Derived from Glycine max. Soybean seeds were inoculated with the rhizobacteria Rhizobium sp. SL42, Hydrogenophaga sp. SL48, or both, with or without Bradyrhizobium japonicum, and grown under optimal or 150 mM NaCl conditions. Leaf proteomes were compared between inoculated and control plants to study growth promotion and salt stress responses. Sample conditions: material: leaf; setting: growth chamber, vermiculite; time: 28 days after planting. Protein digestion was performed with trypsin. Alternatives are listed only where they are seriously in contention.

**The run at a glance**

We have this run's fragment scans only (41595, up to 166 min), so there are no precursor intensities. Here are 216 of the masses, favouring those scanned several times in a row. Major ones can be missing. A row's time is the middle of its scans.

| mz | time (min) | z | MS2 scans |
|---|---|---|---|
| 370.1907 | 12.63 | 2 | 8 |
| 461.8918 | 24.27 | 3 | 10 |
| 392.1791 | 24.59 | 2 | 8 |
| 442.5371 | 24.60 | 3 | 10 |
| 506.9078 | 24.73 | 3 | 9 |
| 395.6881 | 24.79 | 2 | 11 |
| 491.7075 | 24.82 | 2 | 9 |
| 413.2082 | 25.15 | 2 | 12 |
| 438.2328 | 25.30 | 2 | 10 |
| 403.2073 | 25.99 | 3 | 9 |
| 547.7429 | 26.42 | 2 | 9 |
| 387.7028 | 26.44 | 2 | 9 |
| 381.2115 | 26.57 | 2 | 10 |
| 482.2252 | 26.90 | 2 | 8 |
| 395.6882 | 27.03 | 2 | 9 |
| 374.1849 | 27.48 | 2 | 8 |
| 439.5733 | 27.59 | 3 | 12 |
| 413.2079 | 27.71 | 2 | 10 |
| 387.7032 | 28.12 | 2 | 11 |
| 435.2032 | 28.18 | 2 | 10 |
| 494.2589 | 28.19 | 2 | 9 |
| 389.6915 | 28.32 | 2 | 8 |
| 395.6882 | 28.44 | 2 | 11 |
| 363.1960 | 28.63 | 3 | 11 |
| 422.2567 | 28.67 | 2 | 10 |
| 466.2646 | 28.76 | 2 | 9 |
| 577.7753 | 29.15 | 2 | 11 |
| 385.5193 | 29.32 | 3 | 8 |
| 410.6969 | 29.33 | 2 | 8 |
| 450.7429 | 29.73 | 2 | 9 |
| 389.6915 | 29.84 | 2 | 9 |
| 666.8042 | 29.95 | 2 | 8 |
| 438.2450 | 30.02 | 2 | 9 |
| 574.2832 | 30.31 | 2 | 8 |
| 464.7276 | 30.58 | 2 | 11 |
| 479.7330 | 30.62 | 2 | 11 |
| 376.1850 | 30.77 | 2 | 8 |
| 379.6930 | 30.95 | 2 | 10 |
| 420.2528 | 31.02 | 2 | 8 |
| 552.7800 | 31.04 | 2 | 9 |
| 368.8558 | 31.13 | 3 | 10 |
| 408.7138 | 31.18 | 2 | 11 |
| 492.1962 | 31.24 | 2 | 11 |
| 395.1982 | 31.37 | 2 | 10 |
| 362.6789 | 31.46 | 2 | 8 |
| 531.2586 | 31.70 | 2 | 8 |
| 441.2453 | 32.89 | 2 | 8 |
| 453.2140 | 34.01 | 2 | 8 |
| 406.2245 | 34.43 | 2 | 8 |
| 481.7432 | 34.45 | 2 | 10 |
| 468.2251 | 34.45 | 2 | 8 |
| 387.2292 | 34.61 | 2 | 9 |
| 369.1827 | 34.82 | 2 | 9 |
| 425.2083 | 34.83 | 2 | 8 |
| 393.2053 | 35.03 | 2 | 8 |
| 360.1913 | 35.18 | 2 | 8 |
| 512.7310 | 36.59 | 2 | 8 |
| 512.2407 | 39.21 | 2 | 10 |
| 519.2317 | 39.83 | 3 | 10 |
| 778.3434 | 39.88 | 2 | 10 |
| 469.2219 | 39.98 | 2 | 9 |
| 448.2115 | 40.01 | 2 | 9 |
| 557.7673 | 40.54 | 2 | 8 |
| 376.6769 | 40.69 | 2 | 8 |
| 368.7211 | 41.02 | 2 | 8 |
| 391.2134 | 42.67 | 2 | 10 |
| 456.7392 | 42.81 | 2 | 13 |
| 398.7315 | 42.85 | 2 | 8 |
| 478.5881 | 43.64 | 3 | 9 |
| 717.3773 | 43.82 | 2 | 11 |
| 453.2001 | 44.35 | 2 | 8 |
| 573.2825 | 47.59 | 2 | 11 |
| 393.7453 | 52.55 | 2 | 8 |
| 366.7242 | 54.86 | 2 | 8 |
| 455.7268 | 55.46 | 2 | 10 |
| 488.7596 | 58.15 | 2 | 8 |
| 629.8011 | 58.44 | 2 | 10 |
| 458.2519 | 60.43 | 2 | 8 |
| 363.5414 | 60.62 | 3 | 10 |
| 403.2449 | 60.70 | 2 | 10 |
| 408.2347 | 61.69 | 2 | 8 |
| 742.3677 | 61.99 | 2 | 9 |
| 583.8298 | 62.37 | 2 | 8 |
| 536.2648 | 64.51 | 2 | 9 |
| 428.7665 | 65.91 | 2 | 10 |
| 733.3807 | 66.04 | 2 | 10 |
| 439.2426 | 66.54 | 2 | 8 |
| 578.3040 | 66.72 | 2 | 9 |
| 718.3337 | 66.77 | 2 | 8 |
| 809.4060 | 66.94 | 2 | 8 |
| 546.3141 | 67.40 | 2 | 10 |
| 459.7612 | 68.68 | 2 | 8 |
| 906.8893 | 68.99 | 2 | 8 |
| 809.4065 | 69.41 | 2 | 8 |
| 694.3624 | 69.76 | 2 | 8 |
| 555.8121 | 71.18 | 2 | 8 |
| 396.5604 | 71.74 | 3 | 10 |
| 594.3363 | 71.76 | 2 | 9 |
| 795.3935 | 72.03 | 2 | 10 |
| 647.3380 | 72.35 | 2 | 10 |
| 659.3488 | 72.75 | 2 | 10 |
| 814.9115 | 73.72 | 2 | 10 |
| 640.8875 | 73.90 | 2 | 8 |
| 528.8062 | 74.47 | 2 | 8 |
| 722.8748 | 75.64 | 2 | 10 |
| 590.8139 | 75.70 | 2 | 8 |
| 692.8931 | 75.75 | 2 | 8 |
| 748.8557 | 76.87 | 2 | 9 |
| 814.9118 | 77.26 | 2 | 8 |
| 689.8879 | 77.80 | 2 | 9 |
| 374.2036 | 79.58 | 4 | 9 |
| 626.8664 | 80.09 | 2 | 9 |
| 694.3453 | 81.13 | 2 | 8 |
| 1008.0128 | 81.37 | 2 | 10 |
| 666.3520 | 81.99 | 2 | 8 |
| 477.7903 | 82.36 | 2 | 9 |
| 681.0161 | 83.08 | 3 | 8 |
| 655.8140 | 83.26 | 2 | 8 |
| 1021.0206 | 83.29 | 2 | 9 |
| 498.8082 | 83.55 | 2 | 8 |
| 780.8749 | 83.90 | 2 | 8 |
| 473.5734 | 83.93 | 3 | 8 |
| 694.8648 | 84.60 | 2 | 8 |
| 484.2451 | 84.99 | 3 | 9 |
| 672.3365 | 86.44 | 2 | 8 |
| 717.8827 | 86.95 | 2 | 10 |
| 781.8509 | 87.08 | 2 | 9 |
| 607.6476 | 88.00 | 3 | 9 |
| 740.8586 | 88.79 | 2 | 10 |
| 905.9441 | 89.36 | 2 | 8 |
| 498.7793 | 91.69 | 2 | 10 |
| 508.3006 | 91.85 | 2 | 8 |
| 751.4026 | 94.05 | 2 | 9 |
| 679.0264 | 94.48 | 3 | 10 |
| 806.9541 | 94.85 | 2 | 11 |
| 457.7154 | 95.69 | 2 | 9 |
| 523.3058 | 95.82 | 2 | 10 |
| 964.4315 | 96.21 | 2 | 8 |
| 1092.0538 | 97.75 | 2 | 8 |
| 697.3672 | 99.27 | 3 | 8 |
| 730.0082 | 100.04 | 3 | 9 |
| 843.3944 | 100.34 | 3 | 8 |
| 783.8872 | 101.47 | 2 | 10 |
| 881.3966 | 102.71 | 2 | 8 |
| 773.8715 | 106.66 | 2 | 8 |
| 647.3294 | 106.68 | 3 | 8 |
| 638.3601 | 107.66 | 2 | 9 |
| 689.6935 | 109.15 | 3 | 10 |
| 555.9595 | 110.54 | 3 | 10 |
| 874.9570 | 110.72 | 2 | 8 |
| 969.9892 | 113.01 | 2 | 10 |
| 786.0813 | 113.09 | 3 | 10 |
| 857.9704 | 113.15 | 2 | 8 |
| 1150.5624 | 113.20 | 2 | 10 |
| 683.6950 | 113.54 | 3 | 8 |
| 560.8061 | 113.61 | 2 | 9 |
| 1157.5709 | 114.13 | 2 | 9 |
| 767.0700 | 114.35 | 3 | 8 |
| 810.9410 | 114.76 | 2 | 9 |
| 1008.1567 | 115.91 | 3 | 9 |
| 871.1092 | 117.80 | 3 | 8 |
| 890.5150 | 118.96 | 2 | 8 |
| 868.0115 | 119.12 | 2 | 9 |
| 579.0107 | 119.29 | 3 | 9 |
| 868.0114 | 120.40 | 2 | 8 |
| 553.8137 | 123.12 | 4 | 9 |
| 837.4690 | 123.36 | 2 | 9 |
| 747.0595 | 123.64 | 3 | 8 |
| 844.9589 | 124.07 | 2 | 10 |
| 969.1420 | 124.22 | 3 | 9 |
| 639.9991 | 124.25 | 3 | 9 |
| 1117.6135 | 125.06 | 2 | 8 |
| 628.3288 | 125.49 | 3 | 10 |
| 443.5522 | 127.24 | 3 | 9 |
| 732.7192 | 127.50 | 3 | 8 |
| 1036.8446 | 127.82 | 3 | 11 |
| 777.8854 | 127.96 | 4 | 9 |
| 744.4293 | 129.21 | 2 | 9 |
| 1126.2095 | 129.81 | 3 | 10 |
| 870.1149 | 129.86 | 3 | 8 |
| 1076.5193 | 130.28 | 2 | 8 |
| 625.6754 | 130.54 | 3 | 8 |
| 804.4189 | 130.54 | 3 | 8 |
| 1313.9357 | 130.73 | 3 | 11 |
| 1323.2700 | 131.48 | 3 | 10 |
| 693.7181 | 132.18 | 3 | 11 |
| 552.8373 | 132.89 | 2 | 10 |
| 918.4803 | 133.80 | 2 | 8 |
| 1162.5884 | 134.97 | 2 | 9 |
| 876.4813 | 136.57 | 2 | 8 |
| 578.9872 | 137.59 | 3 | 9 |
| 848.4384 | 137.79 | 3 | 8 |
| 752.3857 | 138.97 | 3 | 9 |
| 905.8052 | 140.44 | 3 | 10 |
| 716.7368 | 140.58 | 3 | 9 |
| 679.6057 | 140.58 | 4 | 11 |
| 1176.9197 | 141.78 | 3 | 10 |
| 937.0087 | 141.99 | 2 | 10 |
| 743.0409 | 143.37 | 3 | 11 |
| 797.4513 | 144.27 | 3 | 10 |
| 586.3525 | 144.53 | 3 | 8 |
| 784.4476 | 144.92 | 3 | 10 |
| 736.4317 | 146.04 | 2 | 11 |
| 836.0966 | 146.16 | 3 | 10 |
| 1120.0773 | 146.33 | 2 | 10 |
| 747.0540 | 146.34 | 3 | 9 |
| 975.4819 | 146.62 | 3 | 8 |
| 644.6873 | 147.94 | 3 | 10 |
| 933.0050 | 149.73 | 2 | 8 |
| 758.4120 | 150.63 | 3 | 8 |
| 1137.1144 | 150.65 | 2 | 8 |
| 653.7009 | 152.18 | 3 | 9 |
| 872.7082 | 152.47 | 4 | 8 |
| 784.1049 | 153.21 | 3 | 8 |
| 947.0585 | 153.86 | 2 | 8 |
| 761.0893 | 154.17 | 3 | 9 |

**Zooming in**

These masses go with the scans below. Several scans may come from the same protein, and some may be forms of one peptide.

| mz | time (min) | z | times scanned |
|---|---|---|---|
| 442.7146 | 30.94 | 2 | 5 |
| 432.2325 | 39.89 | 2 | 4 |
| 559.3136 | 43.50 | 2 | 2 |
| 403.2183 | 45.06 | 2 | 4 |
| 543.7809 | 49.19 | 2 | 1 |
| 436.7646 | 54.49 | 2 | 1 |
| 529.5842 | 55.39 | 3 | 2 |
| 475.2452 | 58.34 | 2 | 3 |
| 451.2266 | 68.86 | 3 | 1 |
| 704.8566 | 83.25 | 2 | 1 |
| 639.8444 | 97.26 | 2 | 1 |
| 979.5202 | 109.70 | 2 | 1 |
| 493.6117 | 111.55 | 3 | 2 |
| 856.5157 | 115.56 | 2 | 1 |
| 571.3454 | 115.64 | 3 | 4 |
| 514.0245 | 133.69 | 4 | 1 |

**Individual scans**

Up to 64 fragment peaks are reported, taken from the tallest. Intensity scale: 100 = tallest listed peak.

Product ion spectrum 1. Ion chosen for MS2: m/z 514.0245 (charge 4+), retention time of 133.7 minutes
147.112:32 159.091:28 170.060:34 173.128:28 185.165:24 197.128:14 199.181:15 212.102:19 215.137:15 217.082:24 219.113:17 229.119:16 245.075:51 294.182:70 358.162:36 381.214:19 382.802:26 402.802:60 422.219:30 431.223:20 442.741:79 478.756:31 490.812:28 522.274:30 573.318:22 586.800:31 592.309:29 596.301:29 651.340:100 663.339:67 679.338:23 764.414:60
Putative peptide: FAVHAHPTLSEVLDELFK (confidence 90%)
Protein: dihydrolipoyl dehydrogenase (LOC100803176, I1MGG7)
Annotated peaks: y1 147.112, y2 294.182, y5 651.340, y6 764.414, b2 219.113, b6 663.339, b8++ 431.223, b8-H2O++ 422.219, b9-H2O++ 478.756, b10-H2O++ 522.274, b11-H2O++ 586.800, internal TL-H2O 197.128, internal TL 215.137, internal SE 217.082, internal EV 229.119, internal DE 245.075, internal LDE 358.162

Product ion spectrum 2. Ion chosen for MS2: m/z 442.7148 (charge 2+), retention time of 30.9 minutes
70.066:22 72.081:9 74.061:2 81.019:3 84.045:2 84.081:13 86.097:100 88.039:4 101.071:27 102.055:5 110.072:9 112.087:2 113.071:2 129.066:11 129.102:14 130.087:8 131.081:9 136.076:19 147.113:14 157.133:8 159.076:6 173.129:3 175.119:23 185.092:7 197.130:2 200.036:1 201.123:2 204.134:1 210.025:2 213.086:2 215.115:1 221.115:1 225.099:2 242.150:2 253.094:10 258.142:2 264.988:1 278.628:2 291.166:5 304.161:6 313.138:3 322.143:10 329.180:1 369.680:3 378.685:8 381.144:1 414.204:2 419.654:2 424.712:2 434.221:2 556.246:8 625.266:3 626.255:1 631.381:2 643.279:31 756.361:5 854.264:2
Putative peptide: GALSDHER (confidence 99%)
Protein: ATP synthase subunit alpha, mitochondrial (ATPA, Q01915)
Annotated peaks: y1 175.119, y2 304.161, y4 556.246, y4++ 278.628, y5 643.279, y5++ 322.143, y6 756.361, y6++ 378.685, y7++ 414.204, b2 129.066, b3 242.150, b4 329.180, y5-H2O 625.266, y5-NH3 626.255, y5-H2O++ 313.138, y6-H2O++ 369.680, a2 101.071, internal LS-CO 173.129, internal LS 201.123, internal DH-CO 225.099, internal DH 253.094, imm(E-H2O) 84.045, imm(L/I) 86.097, imm(D) 88.039, imm(E) 102.055, imm(H) 110.072, imm(R-NH3) 112.087

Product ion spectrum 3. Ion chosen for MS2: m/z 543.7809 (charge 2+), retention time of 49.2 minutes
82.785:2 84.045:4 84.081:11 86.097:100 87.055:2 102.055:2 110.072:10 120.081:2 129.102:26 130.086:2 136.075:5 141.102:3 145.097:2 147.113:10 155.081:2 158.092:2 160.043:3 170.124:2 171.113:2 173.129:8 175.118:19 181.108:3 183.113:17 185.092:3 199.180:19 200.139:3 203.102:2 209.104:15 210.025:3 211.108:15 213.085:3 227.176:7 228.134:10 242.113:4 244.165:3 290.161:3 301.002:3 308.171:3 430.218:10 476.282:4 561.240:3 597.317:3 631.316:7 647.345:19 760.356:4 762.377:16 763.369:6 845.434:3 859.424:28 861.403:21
Putative peptide: LNPDGNSLTR (confidence 99%)
Protein: Alpha/beta hydrolase fold-3 domain-containing protein (LOC100814398, I1KIL5)
Annotated peaks: y1 175.118, y4 476.282, y6 647.345, y7 762.377, y8 859.424, y8++ 430.218, b2 228.134, y1-NH3 158.092, b2-NH3 211.108, a2 200.139, internal PD-CO 185.092, internal PD 213.085, imm(L/I) 86.097, imm(N) 87.055

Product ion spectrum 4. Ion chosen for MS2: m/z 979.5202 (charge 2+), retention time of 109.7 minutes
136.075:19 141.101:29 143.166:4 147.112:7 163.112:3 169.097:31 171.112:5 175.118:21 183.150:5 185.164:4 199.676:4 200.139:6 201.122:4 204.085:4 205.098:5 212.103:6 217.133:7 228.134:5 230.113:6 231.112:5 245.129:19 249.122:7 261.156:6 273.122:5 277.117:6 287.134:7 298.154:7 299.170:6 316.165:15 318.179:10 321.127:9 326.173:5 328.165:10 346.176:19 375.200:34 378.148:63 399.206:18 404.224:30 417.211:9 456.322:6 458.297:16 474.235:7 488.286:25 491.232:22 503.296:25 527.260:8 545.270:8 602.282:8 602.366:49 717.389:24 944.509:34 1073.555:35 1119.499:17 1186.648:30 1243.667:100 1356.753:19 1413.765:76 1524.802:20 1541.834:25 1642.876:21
Putative peptide: APFTQGLGLENIDVVTQR (confidence 99%)
Protein: dihydrolipoyl dehydrogenase (LOC100803176, I1MGG7)
Annotated peaks: y1 175.118, y3 404.224, y4 503.296, y5 602.366, y6 717.389, y8 944.509, y9 1073.555, y10 1186.648, y11 1243.667, y12 1356.753, y13 1413.765, y14 1541.834, y15 1642.876, b2 169.097, b3 316.165, b4 417.211, b5 545.270, b6 602.282, y14-NH3 1524.802, b3-H2O 298.154, b4-H2O 399.206, b5-H2O 527.260, a2 141.101, internal GL 171.112, internal NI-CO 200.139, internal VT 201.122, internal TQ-H2O 212.103, internal PF-CO 217.133, internal NI 228.134, internal TQ 230.113, internal FT-H2O 231.112, internal PF 245.129, internal FT 249.122, internal TQG 287.134, internal QGL 299.170, internal PFT-H2O 328.165, internal PFT 346.176, internal PFTQ 474.235

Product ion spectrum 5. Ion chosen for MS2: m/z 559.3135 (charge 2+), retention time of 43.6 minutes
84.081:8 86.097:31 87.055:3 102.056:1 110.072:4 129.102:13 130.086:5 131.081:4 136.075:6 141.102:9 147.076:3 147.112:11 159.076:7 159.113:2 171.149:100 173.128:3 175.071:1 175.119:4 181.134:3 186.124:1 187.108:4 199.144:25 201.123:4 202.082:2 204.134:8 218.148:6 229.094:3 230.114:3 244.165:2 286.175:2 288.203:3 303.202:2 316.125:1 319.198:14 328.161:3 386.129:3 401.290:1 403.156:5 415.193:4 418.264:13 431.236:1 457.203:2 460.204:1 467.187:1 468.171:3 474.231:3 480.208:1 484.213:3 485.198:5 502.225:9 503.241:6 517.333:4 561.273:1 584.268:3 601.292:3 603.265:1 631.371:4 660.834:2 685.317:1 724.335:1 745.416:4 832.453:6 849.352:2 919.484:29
Putative peptide: VVSSNNVVTAK (confidence 99%)
Protein: dihydrolipoyl dehydrogenase (LOC100803176, I1MGG7)
Annotated peaks: y1 147.112, y2 218.148, y3 319.198, y4 418.264, y5 517.333, y6 631.371, y7 745.416, y8 832.453, y9 919.484, b2 199.144, b3 286.175, b6 601.292, y1-H2O 129.102, y1-NH3 130.086, y2-NH3 201.123, b2-H2O 181.134, b6-NH3 584.268, a2 171.149, internal SS-CO 147.076, internal VS-CO 159.113, internal SS 175.071, internal VS 187.108, internal SN 202.082, internal NN 229.094, internal SNN 316.125, internal NNV 328.161, internal SSNN 403.156, internal SNNV 415.193, imm(K-NH3) 84.081, imm(N) 87.055

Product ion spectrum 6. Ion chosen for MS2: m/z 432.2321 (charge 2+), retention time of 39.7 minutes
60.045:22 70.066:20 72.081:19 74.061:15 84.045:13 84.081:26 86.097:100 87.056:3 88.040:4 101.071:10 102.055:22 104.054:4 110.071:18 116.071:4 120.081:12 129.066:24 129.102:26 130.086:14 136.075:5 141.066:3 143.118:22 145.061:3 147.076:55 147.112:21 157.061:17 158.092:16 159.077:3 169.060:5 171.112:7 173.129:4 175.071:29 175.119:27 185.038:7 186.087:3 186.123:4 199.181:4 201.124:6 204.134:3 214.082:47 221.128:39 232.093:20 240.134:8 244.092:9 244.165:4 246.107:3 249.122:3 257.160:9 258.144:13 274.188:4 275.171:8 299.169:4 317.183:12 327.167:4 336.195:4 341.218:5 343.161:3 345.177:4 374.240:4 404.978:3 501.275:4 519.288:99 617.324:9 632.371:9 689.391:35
Putative peptide: SSGLSGTVR (confidence 80%) or none of these (confidence 20%)
Protein: 3-phosphoshikimate 1-carboxyvinyltransferase (cp4epsps, Q587N9), if the peptide is right
Annotated peaks: y1 175.119, y2 274.188, y5 519.288, y6 632.371, y7 689.391, b2 175.071, b3 232.093, b4 345.177, y1-NH3 158.092, y2-NH3 257.160, y5-H2O 501.275, y7-H2O++ 336.195, b2-H2O 157.061, b3-H2O 214.082, b4-H2O 327.167, a1 60.045, a2 147.076, a4 317.183, internal GT-H2O 141.066, internal GL-CO 143.118, internal SG 145.061, internal GT 159.077, internal GL 171.112, internal LS-CO 173.129, internal LS 201.124, internal SGL-H2O 240.134, internal SGT 246.107, internal SGL 258.144, imm(V) 72.081, imm(T) 74.061, imm(L/I) 86.097

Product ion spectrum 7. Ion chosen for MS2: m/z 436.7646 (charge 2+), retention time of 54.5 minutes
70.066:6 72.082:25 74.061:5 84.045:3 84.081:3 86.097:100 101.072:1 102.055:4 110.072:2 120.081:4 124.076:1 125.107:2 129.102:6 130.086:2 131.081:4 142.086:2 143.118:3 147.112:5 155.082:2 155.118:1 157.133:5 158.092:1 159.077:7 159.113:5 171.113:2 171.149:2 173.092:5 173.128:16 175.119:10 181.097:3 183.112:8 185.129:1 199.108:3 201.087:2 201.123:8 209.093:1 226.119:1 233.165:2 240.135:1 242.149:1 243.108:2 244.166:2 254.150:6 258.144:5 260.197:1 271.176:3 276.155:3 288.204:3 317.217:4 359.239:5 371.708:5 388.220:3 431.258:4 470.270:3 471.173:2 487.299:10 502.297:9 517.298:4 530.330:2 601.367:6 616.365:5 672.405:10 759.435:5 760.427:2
Putative peptide: LSAVANGLK (confidence 99%)
Protein: 3-phosphoshikimate 1-carboxyvinyltransferase (cp4epsps, Q587N9)
Annotated peaks: y1 147.112, y2 260.197, y3 317.217, y4 431.258, y5 502.297, y6 601.367, y7 672.405, y8 759.435, b2 201.123, y1-H2O 129.102, y1-NH3 130.086, y8-NH3++ 371.708, b2-H2O 183.112, b3-H2O 254.150, a2 173.128, a3 244.166, internal SA-CO 131.081, internal AV-CO 143.118, internal SA 159.077, internal AV 171.113, internal SAV-H2O 240.135, internal AVA 242.149, internal ANG 243.108, internal SAV 258.144, imm(V) 72.082, imm(K-NH3) 84.081, imm(L/I) 86.097

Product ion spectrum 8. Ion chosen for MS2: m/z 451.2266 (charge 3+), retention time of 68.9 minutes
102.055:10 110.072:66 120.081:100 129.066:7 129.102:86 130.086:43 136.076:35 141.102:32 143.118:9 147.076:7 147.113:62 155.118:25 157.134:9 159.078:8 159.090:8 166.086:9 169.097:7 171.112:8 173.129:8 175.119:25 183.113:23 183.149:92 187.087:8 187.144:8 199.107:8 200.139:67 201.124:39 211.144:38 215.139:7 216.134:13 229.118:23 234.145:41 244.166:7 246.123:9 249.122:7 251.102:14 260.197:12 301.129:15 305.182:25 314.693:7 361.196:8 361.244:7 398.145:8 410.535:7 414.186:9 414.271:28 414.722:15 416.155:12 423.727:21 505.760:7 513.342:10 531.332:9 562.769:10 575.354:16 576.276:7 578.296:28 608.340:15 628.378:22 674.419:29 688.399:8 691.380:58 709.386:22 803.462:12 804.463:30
Putative peptide: NIDYHTGVFASK (confidence 99%)
Protein: dihydrolipoyl dehydrogenase (LOC100803176, I1MGG7)
Annotated peaks: y1 147.113, y2 234.145, y3 305.182, y6 608.340, y7 709.386, y8++ 423.727, y10++ 562.769, y1-H2O 129.102, y1-NH3 130.086, y2-H2O 216.134, y7-H2O 691.380, y8-H2O++ 414.722, a2 200.139, internal TG 159.078, internal ID-CO 201.124, internal ID 229.118, internal YH 301.129, internal DYH 416.155, imm(H) 110.072, imm(F) 120.081, imm(Y) 136.076

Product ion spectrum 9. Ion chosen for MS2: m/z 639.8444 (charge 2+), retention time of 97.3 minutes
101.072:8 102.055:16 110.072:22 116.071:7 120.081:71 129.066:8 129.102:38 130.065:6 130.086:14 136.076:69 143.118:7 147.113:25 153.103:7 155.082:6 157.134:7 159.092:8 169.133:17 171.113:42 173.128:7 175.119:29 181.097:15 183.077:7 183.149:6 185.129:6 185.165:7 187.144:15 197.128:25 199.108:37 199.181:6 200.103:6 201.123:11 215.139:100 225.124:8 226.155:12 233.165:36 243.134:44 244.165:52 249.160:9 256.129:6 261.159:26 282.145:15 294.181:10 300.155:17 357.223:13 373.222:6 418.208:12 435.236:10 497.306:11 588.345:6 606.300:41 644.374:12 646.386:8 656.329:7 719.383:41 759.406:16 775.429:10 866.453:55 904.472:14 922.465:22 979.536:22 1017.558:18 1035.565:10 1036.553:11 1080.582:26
Putative peptide: TPTLFLGNPYR (confidence 99%)
Protein: Tyrosinase copper-binding domain-containing protein (LOC100792012, I1KEH4)
Annotated peaks: y1 175.119, y3 435.236, y5 606.300, y6 719.383, y7 866.453, y8 979.536, y9 1080.582, b2 199.108, b3 300.155, y3-NH3 418.208, b2-H2O 181.097, b3-H2O 282.145, a2 171.113, imm(F) 120.081, imm(Y) 136.076

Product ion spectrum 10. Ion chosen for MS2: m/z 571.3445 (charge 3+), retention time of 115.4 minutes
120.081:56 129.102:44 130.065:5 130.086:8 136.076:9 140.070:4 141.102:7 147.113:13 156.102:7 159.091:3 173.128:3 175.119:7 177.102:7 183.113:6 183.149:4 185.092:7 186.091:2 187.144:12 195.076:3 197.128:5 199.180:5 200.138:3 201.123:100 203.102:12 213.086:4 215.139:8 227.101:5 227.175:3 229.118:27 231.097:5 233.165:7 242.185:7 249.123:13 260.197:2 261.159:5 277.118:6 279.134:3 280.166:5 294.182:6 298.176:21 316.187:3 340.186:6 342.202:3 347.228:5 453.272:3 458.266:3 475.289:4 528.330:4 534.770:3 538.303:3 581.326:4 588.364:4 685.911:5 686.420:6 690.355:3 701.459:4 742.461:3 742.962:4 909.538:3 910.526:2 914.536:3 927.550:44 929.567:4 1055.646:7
Putative peptide: DILTTIKPELLQSLK (confidence 99%)
Protein: ATP synthase subunit alpha, mitochondrial (ATPA, Q01915)
Annotated peaks: y1 147.113, y2 260.197, y3 347.228, y4 475.289, y5 588.364, y6 701.459, y8 927.550, y9 1055.646, y9++ 528.330, y12++ 685.911, y13++ 742.461, b2 229.118, b3 342.202, y1-H2O 129.102, y1-NH3 130.086, y2-H2O 242.185, y4-NH3 458.266, y8-H2O 909.538, y8-NH3 910.526, a2 201.123, internal TT-H2O 185.092, internal LT-CO 187.144, internal LT-H2O 197.128, internal IL-CO 199.180, internal TT 203.102, internal LT 215.139, internal PE 227.101, internal IL 227.175, internal LTT-H2O 298.176, internal LTT 316.187, internal PEL 340.186, internal PELL 453.272, internal PELLQ 581.326, y13++ 13C 742.962

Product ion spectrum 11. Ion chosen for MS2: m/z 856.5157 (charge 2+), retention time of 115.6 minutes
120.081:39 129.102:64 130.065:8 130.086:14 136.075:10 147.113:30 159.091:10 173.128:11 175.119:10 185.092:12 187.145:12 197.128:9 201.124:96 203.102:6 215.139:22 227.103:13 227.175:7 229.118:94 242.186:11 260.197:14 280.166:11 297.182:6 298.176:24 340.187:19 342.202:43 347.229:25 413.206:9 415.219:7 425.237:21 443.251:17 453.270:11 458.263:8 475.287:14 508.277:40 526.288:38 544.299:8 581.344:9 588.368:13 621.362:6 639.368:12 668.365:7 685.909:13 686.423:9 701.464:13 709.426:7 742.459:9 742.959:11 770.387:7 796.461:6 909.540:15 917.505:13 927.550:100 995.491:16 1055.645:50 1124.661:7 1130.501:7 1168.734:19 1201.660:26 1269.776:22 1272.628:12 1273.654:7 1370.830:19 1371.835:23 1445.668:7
Same neutral mass as scan 10, in a different charge state and at about the same time. Recurring here: that scan's y3, y4, y5, y6, y8, y9, y12++ and y13++.
Putative peptide: DILTTIKPELLQSLK (confidence 99%)
Protein: ATP synthase subunit alpha, mitochondrial (ATPA, Q01915)
Annotated peaks: y1 147.113, y2 260.197, y3 347.229, y4 475.287, y5 588.368, y6 701.464, y8 927.550, y9 1055.645, y10 1168.734, y11 1269.776, y12 1370.830, y12++ 685.909, y13++ 742.459, b2 229.118, b3 342.202, b4 443.251, b5 544.299, b10 1124.661, y1-H2O 129.102, y1-NH3 130.086, y2-H2O 242.186, y4-NH3 458.263, y8-H2O 909.540, b4-H2O 425.237, b5-H2O 526.288, b6-H2O 639.368, a2 201.124, internal TT-H2O 185.092, internal LT-CO 187.145, internal LT-H2O 197.128, internal TT 203.102, internal LT 215.139, internal PE 227.103, internal IL 227.175, internal PEL 340.187, internal PELL 453.270, internal PELLQS 668.365, y13++ 13C 742.959, y12 13C 1371.835

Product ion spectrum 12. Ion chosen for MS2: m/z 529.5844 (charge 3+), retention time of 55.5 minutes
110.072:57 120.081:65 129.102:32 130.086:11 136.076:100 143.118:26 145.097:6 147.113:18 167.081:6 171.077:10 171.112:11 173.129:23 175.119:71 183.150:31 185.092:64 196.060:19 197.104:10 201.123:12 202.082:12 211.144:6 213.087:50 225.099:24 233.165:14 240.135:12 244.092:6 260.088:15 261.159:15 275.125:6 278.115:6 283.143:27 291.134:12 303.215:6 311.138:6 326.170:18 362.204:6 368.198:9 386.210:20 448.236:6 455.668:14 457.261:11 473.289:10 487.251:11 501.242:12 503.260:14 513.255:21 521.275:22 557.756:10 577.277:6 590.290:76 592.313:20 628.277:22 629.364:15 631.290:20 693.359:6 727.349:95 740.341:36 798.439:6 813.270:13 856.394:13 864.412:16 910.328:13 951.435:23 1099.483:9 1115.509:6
Putative peptide: DPIFYSHHSNVDR (confidence 99%)
Protein: Tyrosinase copper-binding domain-containing protein (LOC100792012, I1KEH4)
Annotated peaks: y1 175.119, y4 503.260, y5 590.290, y6 727.349, y7 864.412, y8 951.435, y9++ 557.756, y10++ 631.290, b2 213.087, b3 326.170, a2 185.092, internal PI-CO 183.150, internal SH-CO 197.104, internal SN 202.082, internal PI 211.144, internal SH 225.099, internal IF-CO 233.165, internal IF 261.159, internal HH 275.125, internal FY-CO 283.143, internal FY 311.138, internal PIFY 521.275, imm(H) 110.072, imm(F) 120.081, imm(Y) 136.076

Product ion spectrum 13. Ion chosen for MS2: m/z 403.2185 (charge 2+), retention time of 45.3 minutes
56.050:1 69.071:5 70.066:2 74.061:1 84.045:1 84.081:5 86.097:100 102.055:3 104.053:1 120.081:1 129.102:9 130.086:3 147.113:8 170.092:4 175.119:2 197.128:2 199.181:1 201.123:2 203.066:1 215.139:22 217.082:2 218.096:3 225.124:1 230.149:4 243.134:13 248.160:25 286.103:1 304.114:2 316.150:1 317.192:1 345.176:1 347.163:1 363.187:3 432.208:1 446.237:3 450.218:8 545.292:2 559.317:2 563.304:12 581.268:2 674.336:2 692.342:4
Putative peptide: IELSDTK (confidence 99%)
Protein: 3-phosphoshikimate 1-carboxyvinyltransferase (cp4epsps, Q587N9)
Annotated peaks: y1 147.113, y2 248.160, y3 363.187, y4 450.218, y5 563.304, y6 692.342, b2 243.134, y1-H2O 129.102, y1-NH3 130.086, y2-H2O 230.149, y3-H2O 345.176, y4-H2O 432.208, y5-H2O 545.292, y6-H2O 674.336, b2-H2O 225.124, a2 215.139, internal LS 201.123, internal SD 203.066, internal DT 217.082, internal SDT-H2O 286.103, internal SDT 304.114, internal LSD 316.150, imm(T) 74.061, imm(E-H2O) 84.045, imm(K-NH3) 84.081, imm(L/I) 86.097, imm(E) 102.055

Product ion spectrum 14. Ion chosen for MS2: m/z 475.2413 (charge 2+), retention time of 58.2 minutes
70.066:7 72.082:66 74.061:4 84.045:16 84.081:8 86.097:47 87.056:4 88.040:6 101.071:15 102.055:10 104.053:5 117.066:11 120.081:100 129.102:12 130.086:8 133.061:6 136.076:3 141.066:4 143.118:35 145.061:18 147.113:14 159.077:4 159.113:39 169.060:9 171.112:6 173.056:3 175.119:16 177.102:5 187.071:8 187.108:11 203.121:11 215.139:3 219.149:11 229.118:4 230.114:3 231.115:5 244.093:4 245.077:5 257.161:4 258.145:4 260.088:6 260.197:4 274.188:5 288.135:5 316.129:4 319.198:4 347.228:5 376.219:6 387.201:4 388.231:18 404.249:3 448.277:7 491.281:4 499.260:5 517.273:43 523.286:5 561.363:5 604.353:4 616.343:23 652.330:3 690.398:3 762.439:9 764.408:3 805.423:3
Putative peptide: EGFVENVR (confidence 99%)
Protein: Small ribosomal subunit protein uS8c (rps8, Q2PMQ0)
Annotated peaks: y1 175.119, y2 274.188, y3 388.231, y4 517.273, y5 616.343, b2 187.071, y2-NH3 257.161, y4-H2O 499.260, b2-H2O 169.060, b3-H2O 316.129, a1 102.055, a2 159.077, internal VE 229.118, internal EN 244.093, imm(V) 72.082, imm(E-H2O) 84.045, imm(N) 87.056, imm(F) 120.081
Likely also present: SGDELTSLK (2+), giving b2 145.061, y1 147.113, b3 260.088, y2 260.197, y3 347.228, y4 448.277, y5 561.363

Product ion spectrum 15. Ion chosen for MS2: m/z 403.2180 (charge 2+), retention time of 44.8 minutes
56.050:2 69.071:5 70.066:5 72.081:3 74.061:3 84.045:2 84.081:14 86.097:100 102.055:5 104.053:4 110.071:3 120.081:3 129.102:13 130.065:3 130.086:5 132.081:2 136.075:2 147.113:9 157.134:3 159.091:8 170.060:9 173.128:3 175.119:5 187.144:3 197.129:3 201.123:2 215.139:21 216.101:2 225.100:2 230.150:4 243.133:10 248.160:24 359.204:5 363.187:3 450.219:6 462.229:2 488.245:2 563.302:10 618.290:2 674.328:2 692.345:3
Same precursor as scan 13 and at about the same time. Shared peaks include that scan's b2, y1, y2, y3, y4, y5 and y6.
Putative peptide: IELSDTK (confidence 99%)
Protein: 3-phosphoshikimate 1-carboxyvinyltransferase (cp4epsps, Q587N9)
Annotated peaks: y1 147.113, y2 248.160, y3 363.187, y4 450.219, y5 563.302, y6 692.345, b2 243.133, y1-H2O 129.102, y1-NH3 130.086, y2-H2O 230.150, y6-H2O 674.328, a2 215.139, internal LS-CO 173.128, internal LS 201.123, imm(T) 74.061, imm(E-H2O) 84.045, imm(K-NH3) 84.081, imm(L/I) 86.097, imm(E) 102.055

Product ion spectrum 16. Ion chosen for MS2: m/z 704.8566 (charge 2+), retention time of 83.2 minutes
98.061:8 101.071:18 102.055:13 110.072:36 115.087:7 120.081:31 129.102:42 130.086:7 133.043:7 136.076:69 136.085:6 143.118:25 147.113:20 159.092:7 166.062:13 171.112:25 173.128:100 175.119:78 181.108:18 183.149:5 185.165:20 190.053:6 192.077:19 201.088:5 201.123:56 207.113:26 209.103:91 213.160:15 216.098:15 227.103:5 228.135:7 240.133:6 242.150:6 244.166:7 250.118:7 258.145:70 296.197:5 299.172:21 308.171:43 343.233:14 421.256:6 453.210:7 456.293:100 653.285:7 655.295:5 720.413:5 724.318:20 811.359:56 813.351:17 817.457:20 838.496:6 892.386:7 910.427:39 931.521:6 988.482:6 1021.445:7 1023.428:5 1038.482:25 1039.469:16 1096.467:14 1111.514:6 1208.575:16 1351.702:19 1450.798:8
Putative peptide: SLGLQVSAAEYDR (confidence 99%)
Protein: dihydrolipoyl dehydrogenase (LOC100803176, I1MGG7)
Annotated peaks: y1 175.119, y3 453.210, y5 653.285, y6 724.318, y7 811.359, y8 910.427, y9 1038.482, y11 1208.575, b2 201.123, b3 258.145, y9-NH3 1021.445, b3-H2O 240.133, a2 173.128, internal GLQ 299.172, imm(Q) 101.071, imm(E) 102.055, imm(Y) 136.076

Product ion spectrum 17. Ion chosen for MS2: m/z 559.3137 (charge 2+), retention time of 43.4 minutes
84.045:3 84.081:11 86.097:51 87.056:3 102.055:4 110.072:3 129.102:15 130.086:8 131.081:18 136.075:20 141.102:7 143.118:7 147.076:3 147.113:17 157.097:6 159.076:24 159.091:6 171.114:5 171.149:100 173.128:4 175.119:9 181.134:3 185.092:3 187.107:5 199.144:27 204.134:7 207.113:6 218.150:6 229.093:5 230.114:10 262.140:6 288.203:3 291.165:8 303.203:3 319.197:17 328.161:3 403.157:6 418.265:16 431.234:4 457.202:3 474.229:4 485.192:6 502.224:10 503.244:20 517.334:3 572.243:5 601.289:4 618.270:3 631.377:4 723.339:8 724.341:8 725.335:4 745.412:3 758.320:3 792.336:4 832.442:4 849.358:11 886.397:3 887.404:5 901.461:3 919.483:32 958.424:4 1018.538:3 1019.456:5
Same precursor as scan 5 and at about the same time. Shared peaks include that scan's y1, y2, y3, y4, y5, y6, y7 and y9.
Putative peptide: VVSSNNVVTAK (confidence 99%)
Protein: dihydrolipoyl dehydrogenase (LOC100803176, I1MGG7)
Annotated peaks: y1 147.113, y2 218.150, y3 319.197, y4 418.265, y5 517.334, y6 631.377, y7 745.412, y9 919.483, b2 199.144, b6 601.289, y1-H2O 129.102, y1-NH3 130.086, b2-H2O 181.134, a2 171.149, internal VS 187.107, internal NN 229.093, internal NNV 328.161, internal SSNN 403.157, imm(K-NH3) 84.081, imm(N) 87.056

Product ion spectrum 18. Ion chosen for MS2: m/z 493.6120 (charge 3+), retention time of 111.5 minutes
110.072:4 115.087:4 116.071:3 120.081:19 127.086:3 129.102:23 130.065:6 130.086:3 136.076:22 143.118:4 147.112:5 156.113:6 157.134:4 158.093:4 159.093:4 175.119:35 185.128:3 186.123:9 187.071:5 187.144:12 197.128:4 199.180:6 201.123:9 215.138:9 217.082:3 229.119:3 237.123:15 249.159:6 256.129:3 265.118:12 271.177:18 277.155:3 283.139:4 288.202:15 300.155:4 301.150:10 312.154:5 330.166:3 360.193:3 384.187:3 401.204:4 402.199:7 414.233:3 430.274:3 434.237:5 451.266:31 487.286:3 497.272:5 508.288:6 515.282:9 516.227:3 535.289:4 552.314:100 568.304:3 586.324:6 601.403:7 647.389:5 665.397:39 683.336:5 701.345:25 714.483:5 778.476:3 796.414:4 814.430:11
Putative peptide: GKDTIADIITYIR (confidence 99%)
Protein: Small ribosomal subunit protein uS8c (rps8, Q2PMQ0)
Annotated peaks: y1 175.119, y2 288.202, y3 451.266, y4 552.314, y5 665.397, y6 778.476, b2 186.123, b3 301.150, b4 402.199, b5 515.282, b6 586.324, b7 701.345, b8 814.430, y1-NH3 158.093, y2-NH3 271.177, y3-NH3 434.237, y4-NH3 535.289, y5-H2O 647.389, b3-H2O 283.139, b4-H2O 384.187, b5-H2O 497.272, b6-H2O 568.304, b7-H2O 683.336, b8-H2O 796.414, a5 487.286, internal IA-CO 157.134, internal IA 185.128, internal AD 187.071, internal TI-CO 187.144, internal TI-H2O 197.128, internal DI-CO 201.123, internal TI 215.138, internal DT 217.082, internal DI 229.119, internal TY-CO 237.123, internal YI-CO 249.159, internal TY 265.118, internal YI 277.155, internal IAD 300.155, internal DTI-H2O 312.154, internal DTI 330.166, internal DTIA 401.204, imm(Y) 136.076

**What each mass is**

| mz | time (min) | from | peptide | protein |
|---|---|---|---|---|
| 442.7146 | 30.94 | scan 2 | GALSDHER | ATPA |
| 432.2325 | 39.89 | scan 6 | SSGLSGTVR (uncertain) | cp4epsps, if the peptide is right |
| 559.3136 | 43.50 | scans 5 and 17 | VVSSNNVVTAK | dihydrolipoyl dehydrogenase (I1MGG7) |
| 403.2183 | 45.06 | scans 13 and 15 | IELSDTK | cp4epsps |
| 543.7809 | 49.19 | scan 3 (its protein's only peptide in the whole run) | LNPDGNSLTR | Alpha/beta hydrolase fold-3 domain-containing protein (I1KIL5) (rests on one peptide) |
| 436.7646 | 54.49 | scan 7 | LSAVANGLK | cp4epsps |
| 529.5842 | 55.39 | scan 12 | DPIFYSHHSNVDR | Tyrosinase copper-binding domain-containing protein (I1KEH4) |
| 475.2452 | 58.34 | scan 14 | EGFVENVR | rps8 |
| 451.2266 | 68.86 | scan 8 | NIDYHTGVFASK | dihydrolipoyl dehydrogenase (I1MGG7) |
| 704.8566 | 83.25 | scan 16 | SLGLQVSAAEYDR | dihydrolipoyl dehydrogenase (I1MGG7) |
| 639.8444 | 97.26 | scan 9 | TPTLFLGNPYR | Tyrosinase copper-binding domain-containing protein (I1KEH4) |
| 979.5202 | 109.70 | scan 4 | APFTQGLGLENIDVVTQR | dihydrolipoyl dehydrogenase (I1MGG7) |
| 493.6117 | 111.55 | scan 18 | GKDTIADIITYIR | rps8 |
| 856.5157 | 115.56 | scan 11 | DILTTIKPELLQSLK | ATPA |
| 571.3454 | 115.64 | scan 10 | DILTTIKPELLQSLK | ATPA |
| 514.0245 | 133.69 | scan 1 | FAVHAHPTLSEVLDELFK | dihydrolipoyl dehydrogenase (I1MGG7) |

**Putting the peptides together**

- Scans 1, 4, 5, 8, 16 and 17: 5 peptides of dihydrolipoyl dehydrogenase (LOC100803176, I1MGG7). These scans cover residues 148-160, 204-214, 306-317, 355-372 and 530-547 of its 565 residues.
- Scans 2, 10 and 11: 2 peptides of ATP synthase subunit alpha, mitochondrial (ATPA, Q01915). These scans cover residues 121-128 and 470-484 of its 508 residues.
- Scans 7, 13 and 15: 2 peptides of 3-phosphoshikimate 1-carboxyvinyltransferase (cp4epsps, Q587N9). These scans cover residues 430-438 and 519-525 of its 527 residues. Scan 6 may belong here too.
- Scans 9 and 12: 2 peptides of Tyrosinase copper-binding domain-containing protein (LOC100792012, I1KEH4). These scans cover residues 303-313 and 357-369 of its 596 residues.
- Scans 14 and 18: 2 peptides of Small ribosomal subunit protein uS8c (rps8, Q2PMQ0). These scans cover residues 2-14 and 42-49 of its 134 residues.